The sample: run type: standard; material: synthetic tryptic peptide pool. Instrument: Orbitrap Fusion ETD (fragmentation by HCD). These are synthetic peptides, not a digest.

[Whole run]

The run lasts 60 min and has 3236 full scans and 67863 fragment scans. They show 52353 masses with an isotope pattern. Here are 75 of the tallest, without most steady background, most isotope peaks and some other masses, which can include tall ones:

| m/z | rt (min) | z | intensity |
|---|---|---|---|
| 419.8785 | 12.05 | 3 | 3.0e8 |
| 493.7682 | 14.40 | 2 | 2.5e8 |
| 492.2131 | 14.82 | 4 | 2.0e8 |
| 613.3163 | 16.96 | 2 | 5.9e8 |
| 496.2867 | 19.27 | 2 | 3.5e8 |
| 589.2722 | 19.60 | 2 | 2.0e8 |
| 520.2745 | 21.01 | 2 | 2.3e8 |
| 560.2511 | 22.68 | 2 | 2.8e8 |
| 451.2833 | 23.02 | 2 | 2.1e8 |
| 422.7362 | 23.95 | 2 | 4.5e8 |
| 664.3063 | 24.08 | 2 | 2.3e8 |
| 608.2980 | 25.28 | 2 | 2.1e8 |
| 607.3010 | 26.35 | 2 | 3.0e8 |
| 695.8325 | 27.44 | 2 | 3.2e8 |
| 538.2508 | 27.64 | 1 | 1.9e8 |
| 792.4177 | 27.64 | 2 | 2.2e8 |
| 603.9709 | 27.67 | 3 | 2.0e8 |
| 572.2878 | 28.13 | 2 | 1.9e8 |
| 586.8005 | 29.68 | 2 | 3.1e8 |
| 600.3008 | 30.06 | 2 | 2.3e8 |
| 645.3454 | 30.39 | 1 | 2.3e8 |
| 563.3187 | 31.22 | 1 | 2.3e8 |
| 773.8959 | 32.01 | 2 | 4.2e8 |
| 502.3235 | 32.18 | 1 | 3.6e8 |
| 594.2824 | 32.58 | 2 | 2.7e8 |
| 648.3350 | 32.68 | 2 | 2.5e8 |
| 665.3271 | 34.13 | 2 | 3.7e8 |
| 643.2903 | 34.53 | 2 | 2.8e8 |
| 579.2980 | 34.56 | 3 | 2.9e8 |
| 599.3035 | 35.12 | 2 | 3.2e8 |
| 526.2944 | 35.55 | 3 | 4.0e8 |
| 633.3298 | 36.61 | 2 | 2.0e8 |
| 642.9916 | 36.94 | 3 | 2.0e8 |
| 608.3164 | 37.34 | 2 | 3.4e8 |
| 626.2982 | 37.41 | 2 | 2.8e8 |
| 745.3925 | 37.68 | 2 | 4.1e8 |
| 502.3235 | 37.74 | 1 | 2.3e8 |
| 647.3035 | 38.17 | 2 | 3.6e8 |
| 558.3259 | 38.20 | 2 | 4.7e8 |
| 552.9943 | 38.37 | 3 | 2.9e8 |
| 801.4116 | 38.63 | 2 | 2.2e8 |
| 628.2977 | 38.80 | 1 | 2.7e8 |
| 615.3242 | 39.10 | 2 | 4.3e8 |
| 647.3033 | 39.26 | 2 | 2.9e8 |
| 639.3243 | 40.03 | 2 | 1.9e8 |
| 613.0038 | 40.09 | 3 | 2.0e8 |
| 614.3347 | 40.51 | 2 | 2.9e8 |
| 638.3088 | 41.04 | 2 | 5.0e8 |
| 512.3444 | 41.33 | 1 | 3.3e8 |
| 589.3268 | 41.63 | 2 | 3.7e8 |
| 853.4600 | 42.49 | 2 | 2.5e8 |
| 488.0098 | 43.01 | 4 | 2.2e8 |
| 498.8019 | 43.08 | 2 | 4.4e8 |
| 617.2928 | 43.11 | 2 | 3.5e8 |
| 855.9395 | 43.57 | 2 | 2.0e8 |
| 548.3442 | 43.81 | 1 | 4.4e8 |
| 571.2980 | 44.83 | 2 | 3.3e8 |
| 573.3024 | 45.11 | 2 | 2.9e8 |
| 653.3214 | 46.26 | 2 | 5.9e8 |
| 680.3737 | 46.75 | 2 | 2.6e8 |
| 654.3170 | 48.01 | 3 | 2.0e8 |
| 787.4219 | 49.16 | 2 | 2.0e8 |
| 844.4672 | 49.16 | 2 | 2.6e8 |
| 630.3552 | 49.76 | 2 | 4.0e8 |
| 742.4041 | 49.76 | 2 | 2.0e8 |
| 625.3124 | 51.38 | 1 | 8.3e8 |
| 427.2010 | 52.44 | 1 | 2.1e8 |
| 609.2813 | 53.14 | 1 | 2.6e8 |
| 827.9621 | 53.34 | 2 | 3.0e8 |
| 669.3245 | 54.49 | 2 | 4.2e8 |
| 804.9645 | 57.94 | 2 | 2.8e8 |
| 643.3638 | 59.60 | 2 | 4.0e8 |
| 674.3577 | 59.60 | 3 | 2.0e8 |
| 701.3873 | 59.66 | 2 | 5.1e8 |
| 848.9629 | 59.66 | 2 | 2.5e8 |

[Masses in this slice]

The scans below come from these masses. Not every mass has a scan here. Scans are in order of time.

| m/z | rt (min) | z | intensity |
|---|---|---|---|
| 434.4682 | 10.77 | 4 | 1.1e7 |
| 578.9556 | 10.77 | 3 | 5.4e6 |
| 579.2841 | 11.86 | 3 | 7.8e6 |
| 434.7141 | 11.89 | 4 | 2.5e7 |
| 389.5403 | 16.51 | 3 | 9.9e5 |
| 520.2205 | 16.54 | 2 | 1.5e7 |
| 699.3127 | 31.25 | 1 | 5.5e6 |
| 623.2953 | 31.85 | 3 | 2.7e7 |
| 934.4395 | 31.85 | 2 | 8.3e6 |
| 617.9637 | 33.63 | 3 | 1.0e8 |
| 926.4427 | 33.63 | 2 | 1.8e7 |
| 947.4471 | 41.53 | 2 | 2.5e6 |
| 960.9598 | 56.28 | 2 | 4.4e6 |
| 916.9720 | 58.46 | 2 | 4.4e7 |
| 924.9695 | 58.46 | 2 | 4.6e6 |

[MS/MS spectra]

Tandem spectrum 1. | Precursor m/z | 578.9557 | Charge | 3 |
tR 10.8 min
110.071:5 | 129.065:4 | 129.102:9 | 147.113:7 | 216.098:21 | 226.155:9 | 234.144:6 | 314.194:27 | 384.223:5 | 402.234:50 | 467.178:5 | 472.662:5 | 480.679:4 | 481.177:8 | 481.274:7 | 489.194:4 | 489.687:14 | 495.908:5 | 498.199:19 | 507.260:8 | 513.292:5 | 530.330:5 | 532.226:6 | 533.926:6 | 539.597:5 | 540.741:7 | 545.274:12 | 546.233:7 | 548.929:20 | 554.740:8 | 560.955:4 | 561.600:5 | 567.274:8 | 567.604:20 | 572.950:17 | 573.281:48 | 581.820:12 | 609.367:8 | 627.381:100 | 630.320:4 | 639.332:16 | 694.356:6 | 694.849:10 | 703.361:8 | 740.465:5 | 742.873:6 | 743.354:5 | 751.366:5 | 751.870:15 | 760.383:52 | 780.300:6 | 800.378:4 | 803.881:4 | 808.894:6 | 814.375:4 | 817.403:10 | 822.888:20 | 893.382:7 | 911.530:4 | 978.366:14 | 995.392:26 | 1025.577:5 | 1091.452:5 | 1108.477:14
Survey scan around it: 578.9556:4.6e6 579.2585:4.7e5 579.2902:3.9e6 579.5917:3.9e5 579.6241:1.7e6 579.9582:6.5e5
First choice: TNNQDHNGNIPKPASK 99%
Interpreted peaks: 110.071 immonium H | 129.102 y1-18 | 147.113 y1 | 216.098 b2 | 226.155 internal PK | 234.144 y2 | 314.194 y6^2 | 384.223 y4-18 | 402.234 y4 | 481.274 internal PKPAS | 489.194 b9-18^2 | 489.687 b9-17^2 | 498.199 b9^2 | 507.260 y14^3 | 513.292 y10^2 | 530.330 y5 | 545.274 y15^3 | 546.233 b10-17^2 | 554.740 b10^2 | 572.950 p-18^3 | 573.281 p-17^3 | 581.820 y11^2 | 609.367 y6-18 | 627.381 y6 | 639.332 y12^2 | 694.356 y13-18^2 | 694.849 y13-17^2 | 703.361 y13^2 | 740.465 y7 | 751.366 b14^2 | 751.870 y14-17^2 | 760.383 y14^2 | 808.894 y15-17^2 | 817.403 y15^2 | 911.530 y9 | 978.366 b9-17 | 995.392 b9 | 1025.577 y10 | 1091.452 b10-17 | 1108.477 b10

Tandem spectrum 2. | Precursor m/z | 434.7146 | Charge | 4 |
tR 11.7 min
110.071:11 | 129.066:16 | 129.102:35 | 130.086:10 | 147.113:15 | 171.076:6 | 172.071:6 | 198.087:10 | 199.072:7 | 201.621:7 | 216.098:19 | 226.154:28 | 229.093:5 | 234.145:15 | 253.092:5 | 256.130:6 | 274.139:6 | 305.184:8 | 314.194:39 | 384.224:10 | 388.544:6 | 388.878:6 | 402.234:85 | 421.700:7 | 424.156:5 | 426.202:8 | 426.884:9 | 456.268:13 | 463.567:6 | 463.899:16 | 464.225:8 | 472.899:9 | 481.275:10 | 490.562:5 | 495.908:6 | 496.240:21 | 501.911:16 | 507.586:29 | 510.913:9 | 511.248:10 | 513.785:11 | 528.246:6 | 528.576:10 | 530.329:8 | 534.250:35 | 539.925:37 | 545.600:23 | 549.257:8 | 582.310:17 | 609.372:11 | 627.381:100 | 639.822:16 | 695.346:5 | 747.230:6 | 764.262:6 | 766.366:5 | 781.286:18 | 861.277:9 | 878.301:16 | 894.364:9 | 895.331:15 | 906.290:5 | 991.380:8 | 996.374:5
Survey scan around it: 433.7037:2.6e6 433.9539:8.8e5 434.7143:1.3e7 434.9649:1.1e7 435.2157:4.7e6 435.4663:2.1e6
Against scan 1, this peptide measures about 0.98 Da heavier. Recurring here: that scan's b2, y1, y2, y4, y5, y6 and y6^2. Moved by the same mass, divided by the ion's charge: that scan's b9 to 996.374, y10^2 to 513.785, y11^2 to 582.310, y12^2 to 639.822, y14^3 to 507.586.
First choice: TNNQDHN[Deamidated]GNIPKPASK 95%
Interpreted peaks: 110.071 immonium H | 129.102 y1-18 | 130.086 y1-17 | 147.113 y1 | 172.071 internal GN | 198.087 b2-18 | 199.072 b2-17 | 201.621 y4^2 | 216.098 b2 | 226.154 internal PK | 229.093 internal NN | 234.145 y2 | 253.092 internal DH | 256.130 internal PAS | 305.184 y3 | 314.194 y6^2 | 384.224 y4-18 | 388.544 y11^3 | 388.878 y11^3 isotope | 402.234 y4 | 424.156 internal HN[Deamidated]GN | 426.884 y12^3 | 456.268 y9^2 | 481.275 internal PKPAS | 507.586 y14^3 | 513.785 y10^2 | 530.329 y5 | 545.600 y15^3 | 582.310 y11^2 | 609.372 y6-18 | 627.381 y6 | 639.822 y12^2 | 695.346 y13-17^2 | 996.374 b9

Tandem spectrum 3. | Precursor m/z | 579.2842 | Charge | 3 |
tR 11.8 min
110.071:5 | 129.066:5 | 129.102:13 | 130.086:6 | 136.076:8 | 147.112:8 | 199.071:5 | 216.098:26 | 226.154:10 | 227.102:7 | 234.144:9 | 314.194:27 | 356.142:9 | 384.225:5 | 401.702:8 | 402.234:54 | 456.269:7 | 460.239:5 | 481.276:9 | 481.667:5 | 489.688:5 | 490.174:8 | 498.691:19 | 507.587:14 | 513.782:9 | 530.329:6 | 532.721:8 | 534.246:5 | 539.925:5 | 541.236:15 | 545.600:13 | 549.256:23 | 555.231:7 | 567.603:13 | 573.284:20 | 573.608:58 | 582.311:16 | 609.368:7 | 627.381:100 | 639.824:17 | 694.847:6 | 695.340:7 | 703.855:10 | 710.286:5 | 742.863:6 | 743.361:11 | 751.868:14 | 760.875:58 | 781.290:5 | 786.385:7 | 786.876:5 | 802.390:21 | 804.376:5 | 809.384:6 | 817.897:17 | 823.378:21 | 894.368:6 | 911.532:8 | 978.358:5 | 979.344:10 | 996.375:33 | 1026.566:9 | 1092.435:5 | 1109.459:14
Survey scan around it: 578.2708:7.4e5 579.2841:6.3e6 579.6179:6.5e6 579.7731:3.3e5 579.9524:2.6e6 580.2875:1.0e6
Same neutral mass as scan 2, in a different charge state and at about the same time. Shared peaks include scan 2's y6, y6^2, y9^2, y10^2, y11^2, y12^2, y14^3 and y15^3.
First choice: TNNQDHN[Deamidated]GNIPKPASK 99%
Interpreted peaks: 110.071 immonium H | 129.102 y1-18 | 130.086 y1-17 | 147.112 y1 | 199.071 b2-17 | 216.098 b2 | 226.154 internal PK | 234.144 y2 | 314.194 y6^2 | 384.225 y4-18 | 402.234 y4 | 456.269 y9^2 | 481.276 internal PKPAS | 489.688 b9-18^2 | 490.174 b9-17^2 | 498.691 b9^2 | 507.587 y14^3 | 513.782 y10^2 | 530.329 y5 | 545.600 y15^3 | 555.231 b10^2 | 573.284 p-18^3 | 573.608 p-17^3 | 582.311 y11^2 | 609.368 y6-18 | 627.381 y6 | 639.824 y12^2 | 694.847 y13-18^2 | 695.340 y13-17^2 | 703.855 y13^2 | 710.286 b6 | 760.875 y14^2 | 809.384 y15-17^2 | 817.897 y15^2 | 911.532 y9 | 978.358 b9-18 | 979.344 b9-17 | 996.375 b9 | 1026.566 y10 | 1092.435 b10-17 | 1109.459 b10

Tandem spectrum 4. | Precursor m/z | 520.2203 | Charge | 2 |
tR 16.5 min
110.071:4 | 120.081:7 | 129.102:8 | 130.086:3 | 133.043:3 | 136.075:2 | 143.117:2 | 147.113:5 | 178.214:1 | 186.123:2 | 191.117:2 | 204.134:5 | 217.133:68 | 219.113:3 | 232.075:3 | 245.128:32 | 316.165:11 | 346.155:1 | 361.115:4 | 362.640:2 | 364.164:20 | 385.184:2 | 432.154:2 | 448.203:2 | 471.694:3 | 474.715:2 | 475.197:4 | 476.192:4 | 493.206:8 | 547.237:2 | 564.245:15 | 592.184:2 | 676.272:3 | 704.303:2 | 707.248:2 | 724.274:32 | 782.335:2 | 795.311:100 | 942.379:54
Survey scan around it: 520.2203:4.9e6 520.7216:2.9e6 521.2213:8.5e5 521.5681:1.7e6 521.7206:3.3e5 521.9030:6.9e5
First choice: PFAC[Carbamidomethyl]AEC[Carbamidomethyl]GK 99%
Interpreted peaks: 120.081 immonium F | 129.102 y1-18 | 130.086 y1-17 | 133.043 immonium C(cam) | 147.113 y1 | 186.123 y2-18 | 191.117 internal FA-28 | 204.134 y2 | 217.133 a2 | 219.113 internal FA | 232.075 internal AC[Carbamidomethyl] | 245.128 b2 | 316.165 b3 | 346.155 y3-18 | 361.115 internal C[Carbamidomethyl]AE | 362.640 y6^2 | 364.164 y3 | 432.154 internal AC[Carbamidomethyl]AE | 448.203 a4 | 471.694 y8^2 | 475.197 y4-18 | 476.192 b4 | 493.206 y4 | 547.237 b5 | 564.245 y5 | 676.272 b6 | 707.248 y6-17 | 724.274 y6 | 795.311 y7 | 942.379 y8

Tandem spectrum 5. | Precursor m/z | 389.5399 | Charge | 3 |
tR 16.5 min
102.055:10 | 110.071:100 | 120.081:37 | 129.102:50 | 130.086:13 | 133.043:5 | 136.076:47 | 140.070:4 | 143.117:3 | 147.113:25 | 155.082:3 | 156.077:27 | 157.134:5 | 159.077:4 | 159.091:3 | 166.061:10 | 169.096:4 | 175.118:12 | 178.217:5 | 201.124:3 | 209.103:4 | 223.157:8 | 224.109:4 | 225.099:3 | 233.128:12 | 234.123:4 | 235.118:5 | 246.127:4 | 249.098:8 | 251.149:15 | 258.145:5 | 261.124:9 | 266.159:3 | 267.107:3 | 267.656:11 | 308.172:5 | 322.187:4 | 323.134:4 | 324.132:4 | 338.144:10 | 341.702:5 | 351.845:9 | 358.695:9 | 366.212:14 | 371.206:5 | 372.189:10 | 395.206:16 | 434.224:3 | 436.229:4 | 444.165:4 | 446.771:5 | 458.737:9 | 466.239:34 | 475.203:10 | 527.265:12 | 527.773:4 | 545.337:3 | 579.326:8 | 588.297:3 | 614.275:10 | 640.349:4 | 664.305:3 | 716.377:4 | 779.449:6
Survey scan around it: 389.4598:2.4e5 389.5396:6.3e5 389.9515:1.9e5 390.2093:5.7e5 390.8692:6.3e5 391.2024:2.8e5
First choice: IHAEHLAGYR 99%
Interpreted peaks: 102.055 immonium E | 110.071 immonium H | 136.076 immonium Y | 175.118 y1 | 209.103 internal HA | 223.157 a2 | 249.098 internal EH-18 | 251.149 b2 | 267.107 internal EH | 322.187 b3 | 338.144 internal HAE | 351.845 y9^3 | 358.695 y6^2 | 395.206 y3 | 458.737 y8^2 | 466.239 y4 | 475.203 internal HAEH | 527.265 y9^2 | 527.773 y9^2 isotope | 579.326 y5 | 588.297 b5 | 716.377 y6

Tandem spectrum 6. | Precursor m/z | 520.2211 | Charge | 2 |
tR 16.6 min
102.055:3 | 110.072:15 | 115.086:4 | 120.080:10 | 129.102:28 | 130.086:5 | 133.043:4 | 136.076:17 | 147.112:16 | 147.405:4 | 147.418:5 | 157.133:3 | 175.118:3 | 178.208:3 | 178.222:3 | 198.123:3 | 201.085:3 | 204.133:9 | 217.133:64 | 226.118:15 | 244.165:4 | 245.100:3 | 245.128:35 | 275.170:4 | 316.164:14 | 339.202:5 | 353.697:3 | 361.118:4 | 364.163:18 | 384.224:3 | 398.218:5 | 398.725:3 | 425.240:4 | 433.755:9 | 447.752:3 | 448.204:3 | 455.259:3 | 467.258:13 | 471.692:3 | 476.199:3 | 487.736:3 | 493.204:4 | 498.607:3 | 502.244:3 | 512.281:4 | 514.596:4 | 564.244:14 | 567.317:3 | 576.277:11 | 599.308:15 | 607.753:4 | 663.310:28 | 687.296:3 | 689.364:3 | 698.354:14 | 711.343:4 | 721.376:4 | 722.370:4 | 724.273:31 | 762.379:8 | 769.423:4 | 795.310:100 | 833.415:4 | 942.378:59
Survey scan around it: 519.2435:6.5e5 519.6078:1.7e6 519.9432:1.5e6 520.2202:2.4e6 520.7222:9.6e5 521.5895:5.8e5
The same precursor as scan 4 and at about the same time. Recurring here: scan 4's y2, y3, y4, y5, y6, y7, y8 and y8^2.
First choice: PFAC[Carbamidomethyl]AEC[Carbamidomethyl]GK 99%
Interpreted peaks: 102.055 immonium E | 120.080 immonium F | 129.102 y1-18 | 130.086 y1-17 | 133.043 immonium C(cam) | 147.112 y1 | 201.085 internal AE | 204.133 y2 | 217.133 a2 | 245.128 b2 | 316.164 b3 | 361.118 internal C[Carbamidomethyl]AE | 364.163 y3 | 448.204 a4 | 471.692 y8^2 | 476.199 b4 | 493.204 y4 | 564.244 y5 | 724.273 y6 | 795.310 y7 | 942.378 y8

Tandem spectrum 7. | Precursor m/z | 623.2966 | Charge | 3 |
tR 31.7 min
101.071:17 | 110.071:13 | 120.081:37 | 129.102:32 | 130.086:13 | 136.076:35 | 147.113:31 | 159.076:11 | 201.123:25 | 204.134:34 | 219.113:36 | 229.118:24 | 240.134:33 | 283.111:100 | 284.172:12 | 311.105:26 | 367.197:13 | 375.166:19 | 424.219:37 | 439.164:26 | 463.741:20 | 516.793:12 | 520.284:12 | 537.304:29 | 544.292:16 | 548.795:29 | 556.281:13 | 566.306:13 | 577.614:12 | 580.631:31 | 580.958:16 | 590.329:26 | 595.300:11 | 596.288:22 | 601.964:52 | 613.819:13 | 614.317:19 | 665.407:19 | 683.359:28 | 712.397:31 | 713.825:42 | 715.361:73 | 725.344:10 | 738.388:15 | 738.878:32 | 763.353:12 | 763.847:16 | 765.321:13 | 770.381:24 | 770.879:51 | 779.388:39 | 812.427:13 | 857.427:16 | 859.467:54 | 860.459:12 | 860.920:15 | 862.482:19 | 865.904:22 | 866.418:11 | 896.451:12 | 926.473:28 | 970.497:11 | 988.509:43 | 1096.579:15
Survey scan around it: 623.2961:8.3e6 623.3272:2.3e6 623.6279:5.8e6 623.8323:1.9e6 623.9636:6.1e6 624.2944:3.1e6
First choice: M[Oxidation]YQGEFGLNM[Oxidation]KLGYGK 99%
Interpreted peaks: 101.071 immonium Q | 120.081 immonium F | 129.102 y1-18 | 130.086 y1-17 | 136.076 immonium Y | 147.113 y1 | 204.134 y2 | 283.111 a2 | 311.105 b2 | 367.197 y3 | 375.166 b3-64 | 424.219 y4 | 439.164 b3 | 463.741 y8^2 | 516.793 y10-64^2 | 520.284 y9^2 | 537.304 y5 | 548.795 y10^2 | 601.964 p-64^3 | 613.819 y11-17^2 | 614.317 y11-17^2 isotope | 683.359 y13-64^2 | 713.825 b12-18^2 | 715.361 y13^2 | 765.321 b7-64 | 770.381 y14-18^2 | 770.879 y14-17^2 | 779.388 y14^2 | 812.427 y7 | 860.920 y15^2 | 862.482 y8-64 | 926.473 y8 | 1096.579 y10

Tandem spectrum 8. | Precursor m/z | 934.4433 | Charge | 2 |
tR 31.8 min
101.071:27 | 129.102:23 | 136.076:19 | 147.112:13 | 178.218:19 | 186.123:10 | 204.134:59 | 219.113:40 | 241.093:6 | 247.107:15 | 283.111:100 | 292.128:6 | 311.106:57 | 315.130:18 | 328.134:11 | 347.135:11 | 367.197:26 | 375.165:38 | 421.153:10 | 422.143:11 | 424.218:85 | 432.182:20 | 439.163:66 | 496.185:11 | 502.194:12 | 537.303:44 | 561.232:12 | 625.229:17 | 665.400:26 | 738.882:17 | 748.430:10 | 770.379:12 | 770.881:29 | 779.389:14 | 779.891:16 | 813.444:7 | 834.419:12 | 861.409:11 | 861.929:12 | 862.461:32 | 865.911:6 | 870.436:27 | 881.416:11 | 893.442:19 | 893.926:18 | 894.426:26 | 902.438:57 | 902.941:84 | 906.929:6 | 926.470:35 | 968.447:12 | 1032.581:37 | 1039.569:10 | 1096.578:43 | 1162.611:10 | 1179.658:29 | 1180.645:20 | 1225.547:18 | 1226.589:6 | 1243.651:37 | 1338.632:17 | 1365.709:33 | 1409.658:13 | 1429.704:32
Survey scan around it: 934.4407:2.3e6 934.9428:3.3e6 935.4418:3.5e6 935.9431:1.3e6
The same neutral mass as scan 7, at another charge and at about the same time. Shared peaks include that scan's y1, y2, y3, y4, y5, y8, y10 and y14^2.
First choice: M[Oxidation]YQGEFGLNM[Oxidation]KLGYGK 99%
Interpreted peaks: 101.071 immonium Q | 129.102 y1-18 | 136.076 immonium Y | 147.112 y1 | 186.123 y2-18 | 204.134 y2 | 247.107 b2-64 | 283.111 a2 | 292.128 internal YQ | 311.106 b2 | 315.130 internal QGE | 367.197 y3 | 375.165 b3-64 | 421.153 b3-18 | 422.143 b3-17 | 424.218 y4 | 432.182 b4-64 | 439.163 b3 | 496.185 b4 | 537.303 y5 | 561.232 b5-64 | 625.229 b5 | 665.400 y6 | 748.430 y7-64 | 770.379 y14-18^2 | 770.881 y14-17^2 | 779.389 y14^2 | 779.891 y14^2 isotope | 902.438 p-64^2 | 902.941 p-64^2 isotope | 926.470 y8 | 1032.581 y10-64 | 1039.569 y9 | 1096.578 y10 | 1179.658 y11-64 | 1180.645 y11-64 isotope | 1243.651 y11 | 1365.709 y13-64 | 1429.704 y13
Further peaks fit a co-eluting peptide: TMNLAIEQSSQAYEQR (2+, m/z 934.94): 347.135 b3 | 881.416 y7 | 968.447 y8 | 1225.547 y10 | 1338.632 y11 | 1409.658 y12

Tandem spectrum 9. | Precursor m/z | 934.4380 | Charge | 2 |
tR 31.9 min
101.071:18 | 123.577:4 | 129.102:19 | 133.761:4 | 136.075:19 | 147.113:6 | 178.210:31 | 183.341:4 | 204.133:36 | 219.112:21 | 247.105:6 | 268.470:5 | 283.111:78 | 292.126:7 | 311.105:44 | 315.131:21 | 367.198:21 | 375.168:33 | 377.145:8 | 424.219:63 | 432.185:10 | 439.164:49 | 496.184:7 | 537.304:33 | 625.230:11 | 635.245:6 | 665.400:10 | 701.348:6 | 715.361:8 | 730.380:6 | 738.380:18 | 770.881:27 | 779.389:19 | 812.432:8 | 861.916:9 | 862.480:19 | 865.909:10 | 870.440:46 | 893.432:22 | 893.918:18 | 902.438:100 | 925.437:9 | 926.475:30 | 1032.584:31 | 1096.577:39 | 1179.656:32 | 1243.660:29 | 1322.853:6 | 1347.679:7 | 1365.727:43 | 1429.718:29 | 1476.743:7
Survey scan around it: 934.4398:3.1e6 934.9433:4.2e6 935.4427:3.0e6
The same neutral mass as scan 7, at another charge and at about the same time. Shared peaks include that scan's y3, y4, y5, y7, y8, y10, y13^2 and y14^2.
First choice: M[Oxidation]YQGEFGLNM[Oxidation]KLGYGK 99%
Interpreted peaks: 101.071 immonium Q | 129.102 y1-18 | 136.075 immonium Y | 147.113 y1 | 204.133 y2 | 247.105 b2-64 | 283.111 a2 | 292.126 internal YQ | 311.105 b2 | 315.131 internal QGE | 367.198 y3 | 375.168 b3-64 | 424.219 y4 | 432.185 b4-64 | 439.164 b3 | 496.184 b4 | 537.304 y5 | 625.230 b5 | 665.400 y6 | 715.361 y13^2 | 770.881 y14-17^2 | 779.389 y14^2 | 812.432 y7 | 862.480 y8-64 | 902.438 p-64^2 | 925.437 p-18^2 | 926.475 y8 | 1032.584 y10-64 | 1096.577 y10 | 1179.656 y11-64 | 1243.660 y11 | 1365.727 y13-64 | 1429.718 y13

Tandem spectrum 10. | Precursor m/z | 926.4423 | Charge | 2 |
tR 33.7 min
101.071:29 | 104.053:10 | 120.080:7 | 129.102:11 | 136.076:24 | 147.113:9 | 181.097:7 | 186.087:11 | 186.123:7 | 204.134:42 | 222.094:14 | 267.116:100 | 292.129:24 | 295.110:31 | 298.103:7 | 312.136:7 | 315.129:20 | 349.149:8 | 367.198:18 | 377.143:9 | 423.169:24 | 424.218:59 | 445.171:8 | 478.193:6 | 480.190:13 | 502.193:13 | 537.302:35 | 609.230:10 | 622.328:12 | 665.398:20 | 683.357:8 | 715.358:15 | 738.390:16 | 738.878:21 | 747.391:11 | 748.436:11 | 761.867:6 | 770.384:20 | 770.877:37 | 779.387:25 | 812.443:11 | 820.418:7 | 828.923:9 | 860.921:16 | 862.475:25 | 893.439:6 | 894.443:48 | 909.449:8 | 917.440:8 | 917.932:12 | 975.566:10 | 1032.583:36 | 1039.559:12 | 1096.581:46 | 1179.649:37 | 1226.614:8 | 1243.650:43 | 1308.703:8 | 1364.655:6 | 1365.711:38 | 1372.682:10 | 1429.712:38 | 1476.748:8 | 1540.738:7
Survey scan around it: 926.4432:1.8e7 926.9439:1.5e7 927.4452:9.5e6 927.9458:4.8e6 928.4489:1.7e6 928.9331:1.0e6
Against scan 9, this peptide measures about 15.99 Da lighter. Recurring here: that scan's y4, y5, y6, y10, y11, y13, y13^2 and y14^2. Moved by the same mass: that scan's b2 to 295.110, b3 to 423.169, b4 to 480.190, b5 to 609.230.
First choice: MYQGEFGLNM[Oxidation]KLGYGK 99%
Interpreted peaks: 101.071 immonium Q | 104.053 immonium M | 120.080 immonium F | 129.102 y1-18 | 136.076 immonium Y | 147.113 y1 | 186.087 internal QG | 186.123 y2-18 | 204.134 y2 | 267.116 a2 | 292.129 internal YQ | 295.110 b2 | 315.129 internal QGE | 349.149 internal YQG | 367.198 y3 | 423.169 b3 | 424.218 y4 | 478.193 internal YQGE | 480.190 b4 | 537.302 y5 | 609.230 b5 | 622.328 y11^2 | 665.398 y6 | 683.357 y13-64^2 | 715.358 y13^2 | 747.391 y14-64^2 | 748.436 y7-64 | 770.384 y14-18^2 | 770.877 y14-17^2 | 779.387 y14^2 | 828.923 y15-64^2 | 860.921 y15^2 | 862.475 y8-64 | 894.443 p-64^2 | 909.449 y8-17 | 917.440 p-18^2 | 917.932 p-17^2 | 975.566 y9-64 | 1032.583 y10-64 | 1039.559 y9 | 1096.581 y10 | 1179.649 y11-64 | 1226.614 y11-17 | 1243.650 y11 | 1308.703 y12-64 | 1364.655 b12-64 | 1365.711 y13-64 | 1372.682 y12 | 1429.712 y13 | 1540.738 y14-17

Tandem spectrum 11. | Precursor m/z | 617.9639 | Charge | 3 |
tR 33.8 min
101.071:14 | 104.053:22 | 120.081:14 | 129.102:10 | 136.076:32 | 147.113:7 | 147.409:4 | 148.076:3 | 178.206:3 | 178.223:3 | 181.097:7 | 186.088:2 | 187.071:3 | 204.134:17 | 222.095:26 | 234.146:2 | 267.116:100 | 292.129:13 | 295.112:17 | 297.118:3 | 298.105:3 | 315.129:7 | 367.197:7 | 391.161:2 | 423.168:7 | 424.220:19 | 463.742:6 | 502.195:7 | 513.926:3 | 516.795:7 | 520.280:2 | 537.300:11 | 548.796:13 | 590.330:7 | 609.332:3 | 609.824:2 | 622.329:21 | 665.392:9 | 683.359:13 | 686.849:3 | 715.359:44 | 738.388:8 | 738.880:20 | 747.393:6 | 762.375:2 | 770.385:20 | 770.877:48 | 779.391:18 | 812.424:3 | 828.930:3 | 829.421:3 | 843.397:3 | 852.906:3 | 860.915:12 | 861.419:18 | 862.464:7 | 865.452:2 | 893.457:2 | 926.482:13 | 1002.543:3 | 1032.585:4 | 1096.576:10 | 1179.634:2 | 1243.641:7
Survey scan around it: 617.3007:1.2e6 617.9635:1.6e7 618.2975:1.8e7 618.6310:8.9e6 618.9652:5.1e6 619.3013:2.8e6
Same neutral mass as scan 10, in a different charge state and at about the same time. Shared peaks include scan 10's y5, y6, y10, y11, y11^2, y13^2, y14^2 and y15^2.
First choice: MYQGEFGLNM[Oxidation]KLGYGK 99%
Interpreted peaks: 101.071 immonium Q | 104.053 immonium M | 120.081 immonium F | 129.102 y1-18 | 136.076 immonium Y | 147.113 y1 | 186.088 internal QG | 187.071 internal GE | 204.134 y2 | 267.116 a2 | 292.129 internal YQ | 295.112 b2 | 297.118 internal QGE-18 | 315.129 internal QGE | 367.197 y3 | 391.161 internal GEFG | 423.168 b3 | 424.220 y4 | 463.742 y8^2 | 516.795 y10-64^2 | 520.280 y9^2 | 537.300 y5 | 548.796 y10^2 | 590.330 y11-64^2 | 622.329 y11^2 | 665.392 y6 | 683.359 y13-64^2 | 686.849 y12^2 | 715.359 y13^2 | 747.393 y14-64^2 | 770.385 y14-18^2 | 770.877 y14-17^2 | 779.391 y14^2 | 812.424 y7 | 828.930 y15-64^2 | 829.421 y15-64^2 isotope | 860.915 y15^2 | 861.419 y15^2 isotope | 926.482 y8 | 1032.585 y10-64 | 1096.576 y10 | 1179.634 y11-64 | 1243.641 y11

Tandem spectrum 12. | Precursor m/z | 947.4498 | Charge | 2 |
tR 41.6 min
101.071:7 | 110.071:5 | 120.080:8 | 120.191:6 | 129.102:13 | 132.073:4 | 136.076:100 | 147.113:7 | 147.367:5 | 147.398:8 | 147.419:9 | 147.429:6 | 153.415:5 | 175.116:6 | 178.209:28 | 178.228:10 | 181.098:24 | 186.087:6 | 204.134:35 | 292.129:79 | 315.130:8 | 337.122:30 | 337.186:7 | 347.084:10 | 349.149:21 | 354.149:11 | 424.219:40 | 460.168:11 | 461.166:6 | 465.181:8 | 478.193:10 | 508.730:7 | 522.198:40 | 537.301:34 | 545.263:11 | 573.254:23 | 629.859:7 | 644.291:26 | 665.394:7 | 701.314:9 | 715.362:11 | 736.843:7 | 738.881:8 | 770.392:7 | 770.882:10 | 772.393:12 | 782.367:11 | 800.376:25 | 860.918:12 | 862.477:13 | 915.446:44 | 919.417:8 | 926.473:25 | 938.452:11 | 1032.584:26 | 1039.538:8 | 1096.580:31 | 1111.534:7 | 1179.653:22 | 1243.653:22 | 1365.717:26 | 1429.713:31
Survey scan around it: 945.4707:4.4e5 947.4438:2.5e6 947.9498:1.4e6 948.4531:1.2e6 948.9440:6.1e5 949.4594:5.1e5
Relative to scan 8, the neutral mass is about 26.01 Da heavier. Recurring here: that scan's y2, y4, y5, y6, y8, y10, y11 and y13. Moved by the same mass: scan 8's b2 to 337.122, b3 to 465.181, b4 to 522.198.
First choice: [Acetyl]-MYQGEFGLNM[Oxidation]KLGYGK 99%
Interpreted peaks: 101.071 immonium Q | 120.080 immonium F | 129.102 y1-18 | 136.076 immonium Y | 147.113 y1 | 186.087 internal QG | 204.134 y2 | 292.129 internal YQ | 315.130 internal QGE | 337.122 b2 | 349.149 internal YQG | 424.219 y4 | 465.181 b3 | 478.193 internal YQGE | 522.198 b4 | 537.301 y5 | 665.394 y6 | 715.362 y13^2 | 770.392 y14-18^2 | 770.882 y14-17^2 | 860.918 y15^2 | 862.477 y8-64 | 915.446 p-64^2 | 926.473 y8 | 938.452 p-18^2 | 1032.584 y10-64 | 1039.538 y9 | 1096.580 y10 | 1179.653 y11-64 | 1243.653 y11 | 1365.717 y13-64 | 1429.713 y13

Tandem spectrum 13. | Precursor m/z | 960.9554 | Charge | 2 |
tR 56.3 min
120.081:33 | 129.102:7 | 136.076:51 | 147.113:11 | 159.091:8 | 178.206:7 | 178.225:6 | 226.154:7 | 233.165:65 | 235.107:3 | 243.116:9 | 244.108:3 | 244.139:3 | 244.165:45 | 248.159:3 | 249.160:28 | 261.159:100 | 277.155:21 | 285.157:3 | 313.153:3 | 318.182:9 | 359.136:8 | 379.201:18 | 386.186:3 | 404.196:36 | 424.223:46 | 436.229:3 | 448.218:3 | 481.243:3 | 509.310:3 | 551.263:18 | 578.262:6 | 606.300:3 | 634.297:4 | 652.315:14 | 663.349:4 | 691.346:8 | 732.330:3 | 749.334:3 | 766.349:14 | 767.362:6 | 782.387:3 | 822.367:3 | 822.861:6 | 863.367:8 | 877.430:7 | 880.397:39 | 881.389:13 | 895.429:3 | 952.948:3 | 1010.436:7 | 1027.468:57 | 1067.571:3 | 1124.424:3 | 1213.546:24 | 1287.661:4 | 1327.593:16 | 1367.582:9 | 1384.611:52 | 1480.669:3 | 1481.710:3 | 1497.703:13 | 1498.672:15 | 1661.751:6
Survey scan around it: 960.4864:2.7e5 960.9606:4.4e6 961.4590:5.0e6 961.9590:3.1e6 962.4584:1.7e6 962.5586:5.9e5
First choice: FLYLGNWFNNTFC[Carbamidomethyl]PK 99%
Interpreted peaks: 120.081 immonium F | 129.102 y1-18 | 136.076 immonium Y | 147.113 y1 | 159.091 immonium W | 226.154 y2-18 | 233.165 a2 | 244.165 y2 | 249.160 internal LY-28 | 261.159 b2 | 277.155 internal LY | 285.157 internal LGN | 386.186 y3-18 | 404.196 y3 | 424.223 b3 | 448.218 internal YLGN | 551.263 y4 | 634.297 y5-18 | 652.315 y5 | 691.346 b6-17 | 766.349 y6 | 767.362 y6 isotope | 822.367 y13-17^2 | 822.861 y13-17^2 isotope | 863.367 y7-17 | 877.430 b7-17 | 880.397 y7 | 881.389 y7 isotope | 1010.436 y8-17 | 1027.468 y8 | 1213.546 y9 | 1327.593 y10 | 1367.582 y11-17 | 1384.611 y11 | 1480.669 y12-17 | 1497.703 y12

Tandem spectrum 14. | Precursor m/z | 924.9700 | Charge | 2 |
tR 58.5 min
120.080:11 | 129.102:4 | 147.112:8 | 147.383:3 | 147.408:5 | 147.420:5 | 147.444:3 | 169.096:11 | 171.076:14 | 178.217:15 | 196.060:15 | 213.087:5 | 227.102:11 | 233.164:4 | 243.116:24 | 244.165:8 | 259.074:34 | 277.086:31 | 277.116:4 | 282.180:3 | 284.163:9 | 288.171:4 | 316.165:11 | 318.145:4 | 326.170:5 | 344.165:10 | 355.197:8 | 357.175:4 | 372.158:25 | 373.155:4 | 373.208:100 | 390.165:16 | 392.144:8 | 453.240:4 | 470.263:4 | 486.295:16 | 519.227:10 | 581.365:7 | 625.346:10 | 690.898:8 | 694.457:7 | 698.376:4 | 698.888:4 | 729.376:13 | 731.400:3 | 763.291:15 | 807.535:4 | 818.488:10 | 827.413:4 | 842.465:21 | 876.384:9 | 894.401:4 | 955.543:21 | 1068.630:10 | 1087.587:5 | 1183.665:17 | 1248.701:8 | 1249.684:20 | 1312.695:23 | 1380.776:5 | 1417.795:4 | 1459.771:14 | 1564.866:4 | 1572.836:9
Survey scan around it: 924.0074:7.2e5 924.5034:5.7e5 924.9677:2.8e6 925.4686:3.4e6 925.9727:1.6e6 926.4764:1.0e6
First choice: EM[Oxidation]LFEDLLLNEIPEK 99%
Interpreted peaks: 120.080 immonium F | 129.102 y1-18 | 147.112 y1 | 213.087 b2-64 | 227.102 internal PE | 259.074 b2-18 | 277.086 b2 | 277.116 internal FE | 326.170 b3-64 | 355.197 y3-18 | 357.175 internal LNE | 372.158 b3-18 | 373.155 b3-18 isotope | 373.208 y3 | 390.165 b3 | 392.144 internal FED | 470.263 internal LLNE | 486.295 y4 | 519.227 b4-18 | 729.376 y6 | 763.291 b6-18 | 842.465 y7 | 876.384 b7-18 | 894.401 b7 | 955.543 y8 | 1068.630 y9 | 1183.665 y10 | 1312.695 y11 | 1459.771 y12 | 1572.836 y13

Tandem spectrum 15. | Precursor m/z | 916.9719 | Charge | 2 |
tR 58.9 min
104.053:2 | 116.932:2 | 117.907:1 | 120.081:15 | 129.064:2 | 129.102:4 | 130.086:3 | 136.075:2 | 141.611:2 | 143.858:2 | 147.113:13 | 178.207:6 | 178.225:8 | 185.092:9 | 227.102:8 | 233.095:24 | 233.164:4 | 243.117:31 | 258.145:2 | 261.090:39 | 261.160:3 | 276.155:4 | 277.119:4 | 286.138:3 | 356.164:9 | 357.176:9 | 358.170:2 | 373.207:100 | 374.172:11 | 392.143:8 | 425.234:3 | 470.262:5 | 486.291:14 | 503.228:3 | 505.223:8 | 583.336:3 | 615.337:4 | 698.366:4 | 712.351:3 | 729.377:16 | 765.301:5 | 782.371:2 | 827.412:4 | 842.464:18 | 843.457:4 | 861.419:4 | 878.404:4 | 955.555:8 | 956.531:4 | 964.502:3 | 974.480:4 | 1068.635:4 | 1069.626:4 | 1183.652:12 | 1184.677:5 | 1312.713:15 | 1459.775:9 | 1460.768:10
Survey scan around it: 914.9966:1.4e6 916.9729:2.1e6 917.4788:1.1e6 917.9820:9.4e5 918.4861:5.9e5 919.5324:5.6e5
Compared with scan 14, this peptide measures about 16.00 Da lighter. Shared peaks include scan 14's y4, y6, y7, y8, y9, y10, y11 and y12. Shifted by that mass: that scan's b2 to 261.090, b3 to 374.172, b7 to 878.404.
First choice: EMLFEDLLLNEIPEK 99%
Interpreted peaks: 104.053 immonium M | 120.081 immonium F | 129.102 y1-18 | 130.086 y1-17 | 147.113 y1 | 227.102 internal PE | 233.095 a2 | 233.164 internal LF-28 | 258.145 y2-18 | 261.090 b2 | 261.160 internal LF | 276.155 y2 | 277.119 internal FE | 356.164 b3-18 | 357.176 internal LNE | 373.207 y3 | 374.172 b3 | 392.143 internal FED | 470.262 internal LLNE | 486.291 y4 | 503.228 b4-18 | 505.223 internal LFED | 583.336 y10-18^2 | 615.337 y5 | 712.351 y6-17 | 729.377 y6 | 765.301 b6 | 842.464 y7 | 843.457 y14-18^2 | 878.404 b7 | 955.555 y8 | 1068.635 y9 | 1069.626 y9 isotope | 1183.652 y10 | 1312.713 y11 | 1459.775 y12 | 1460.768 b12

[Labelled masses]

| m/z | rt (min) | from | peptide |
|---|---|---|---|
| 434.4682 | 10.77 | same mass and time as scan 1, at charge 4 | TNNQDHNGNIPKPASK |
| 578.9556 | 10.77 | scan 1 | TNNQDHNGNIPKPASK |
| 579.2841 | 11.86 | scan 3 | TNNQDHN[Deamidated]GNIPKPASK |
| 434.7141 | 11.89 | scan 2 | TNNQDHN[Deamidated]GNIPKPASK |
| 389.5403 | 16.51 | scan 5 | IHAEHLAGYR |
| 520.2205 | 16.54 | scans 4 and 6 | PFAC[Carbamidomethyl]AEC[Carbamidomethyl]GK |
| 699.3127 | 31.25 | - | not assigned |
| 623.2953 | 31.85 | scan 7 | M[Oxidation]YQGEFGLNM[Oxidation]KLGYGK |
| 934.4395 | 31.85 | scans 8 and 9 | M[Oxidation]YQGEFGLNM[Oxidation]KLGYGK |
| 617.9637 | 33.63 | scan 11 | MYQGEFGLNM[Oxidation]KLGYGK |
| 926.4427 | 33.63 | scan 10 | MYQGEFGLNM[Oxidation]KLGYGK |
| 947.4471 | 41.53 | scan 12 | [Acetyl]-MYQGEFGLNM[Oxidation]KLGYGK |
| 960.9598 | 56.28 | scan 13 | FLYLGNWFNNTFC[Carbamidomethyl]PK |
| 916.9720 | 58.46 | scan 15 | EMLFEDLLLNEIPEK |
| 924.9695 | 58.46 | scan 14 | EM[Oxidation]LFEDLLLNEIPEK |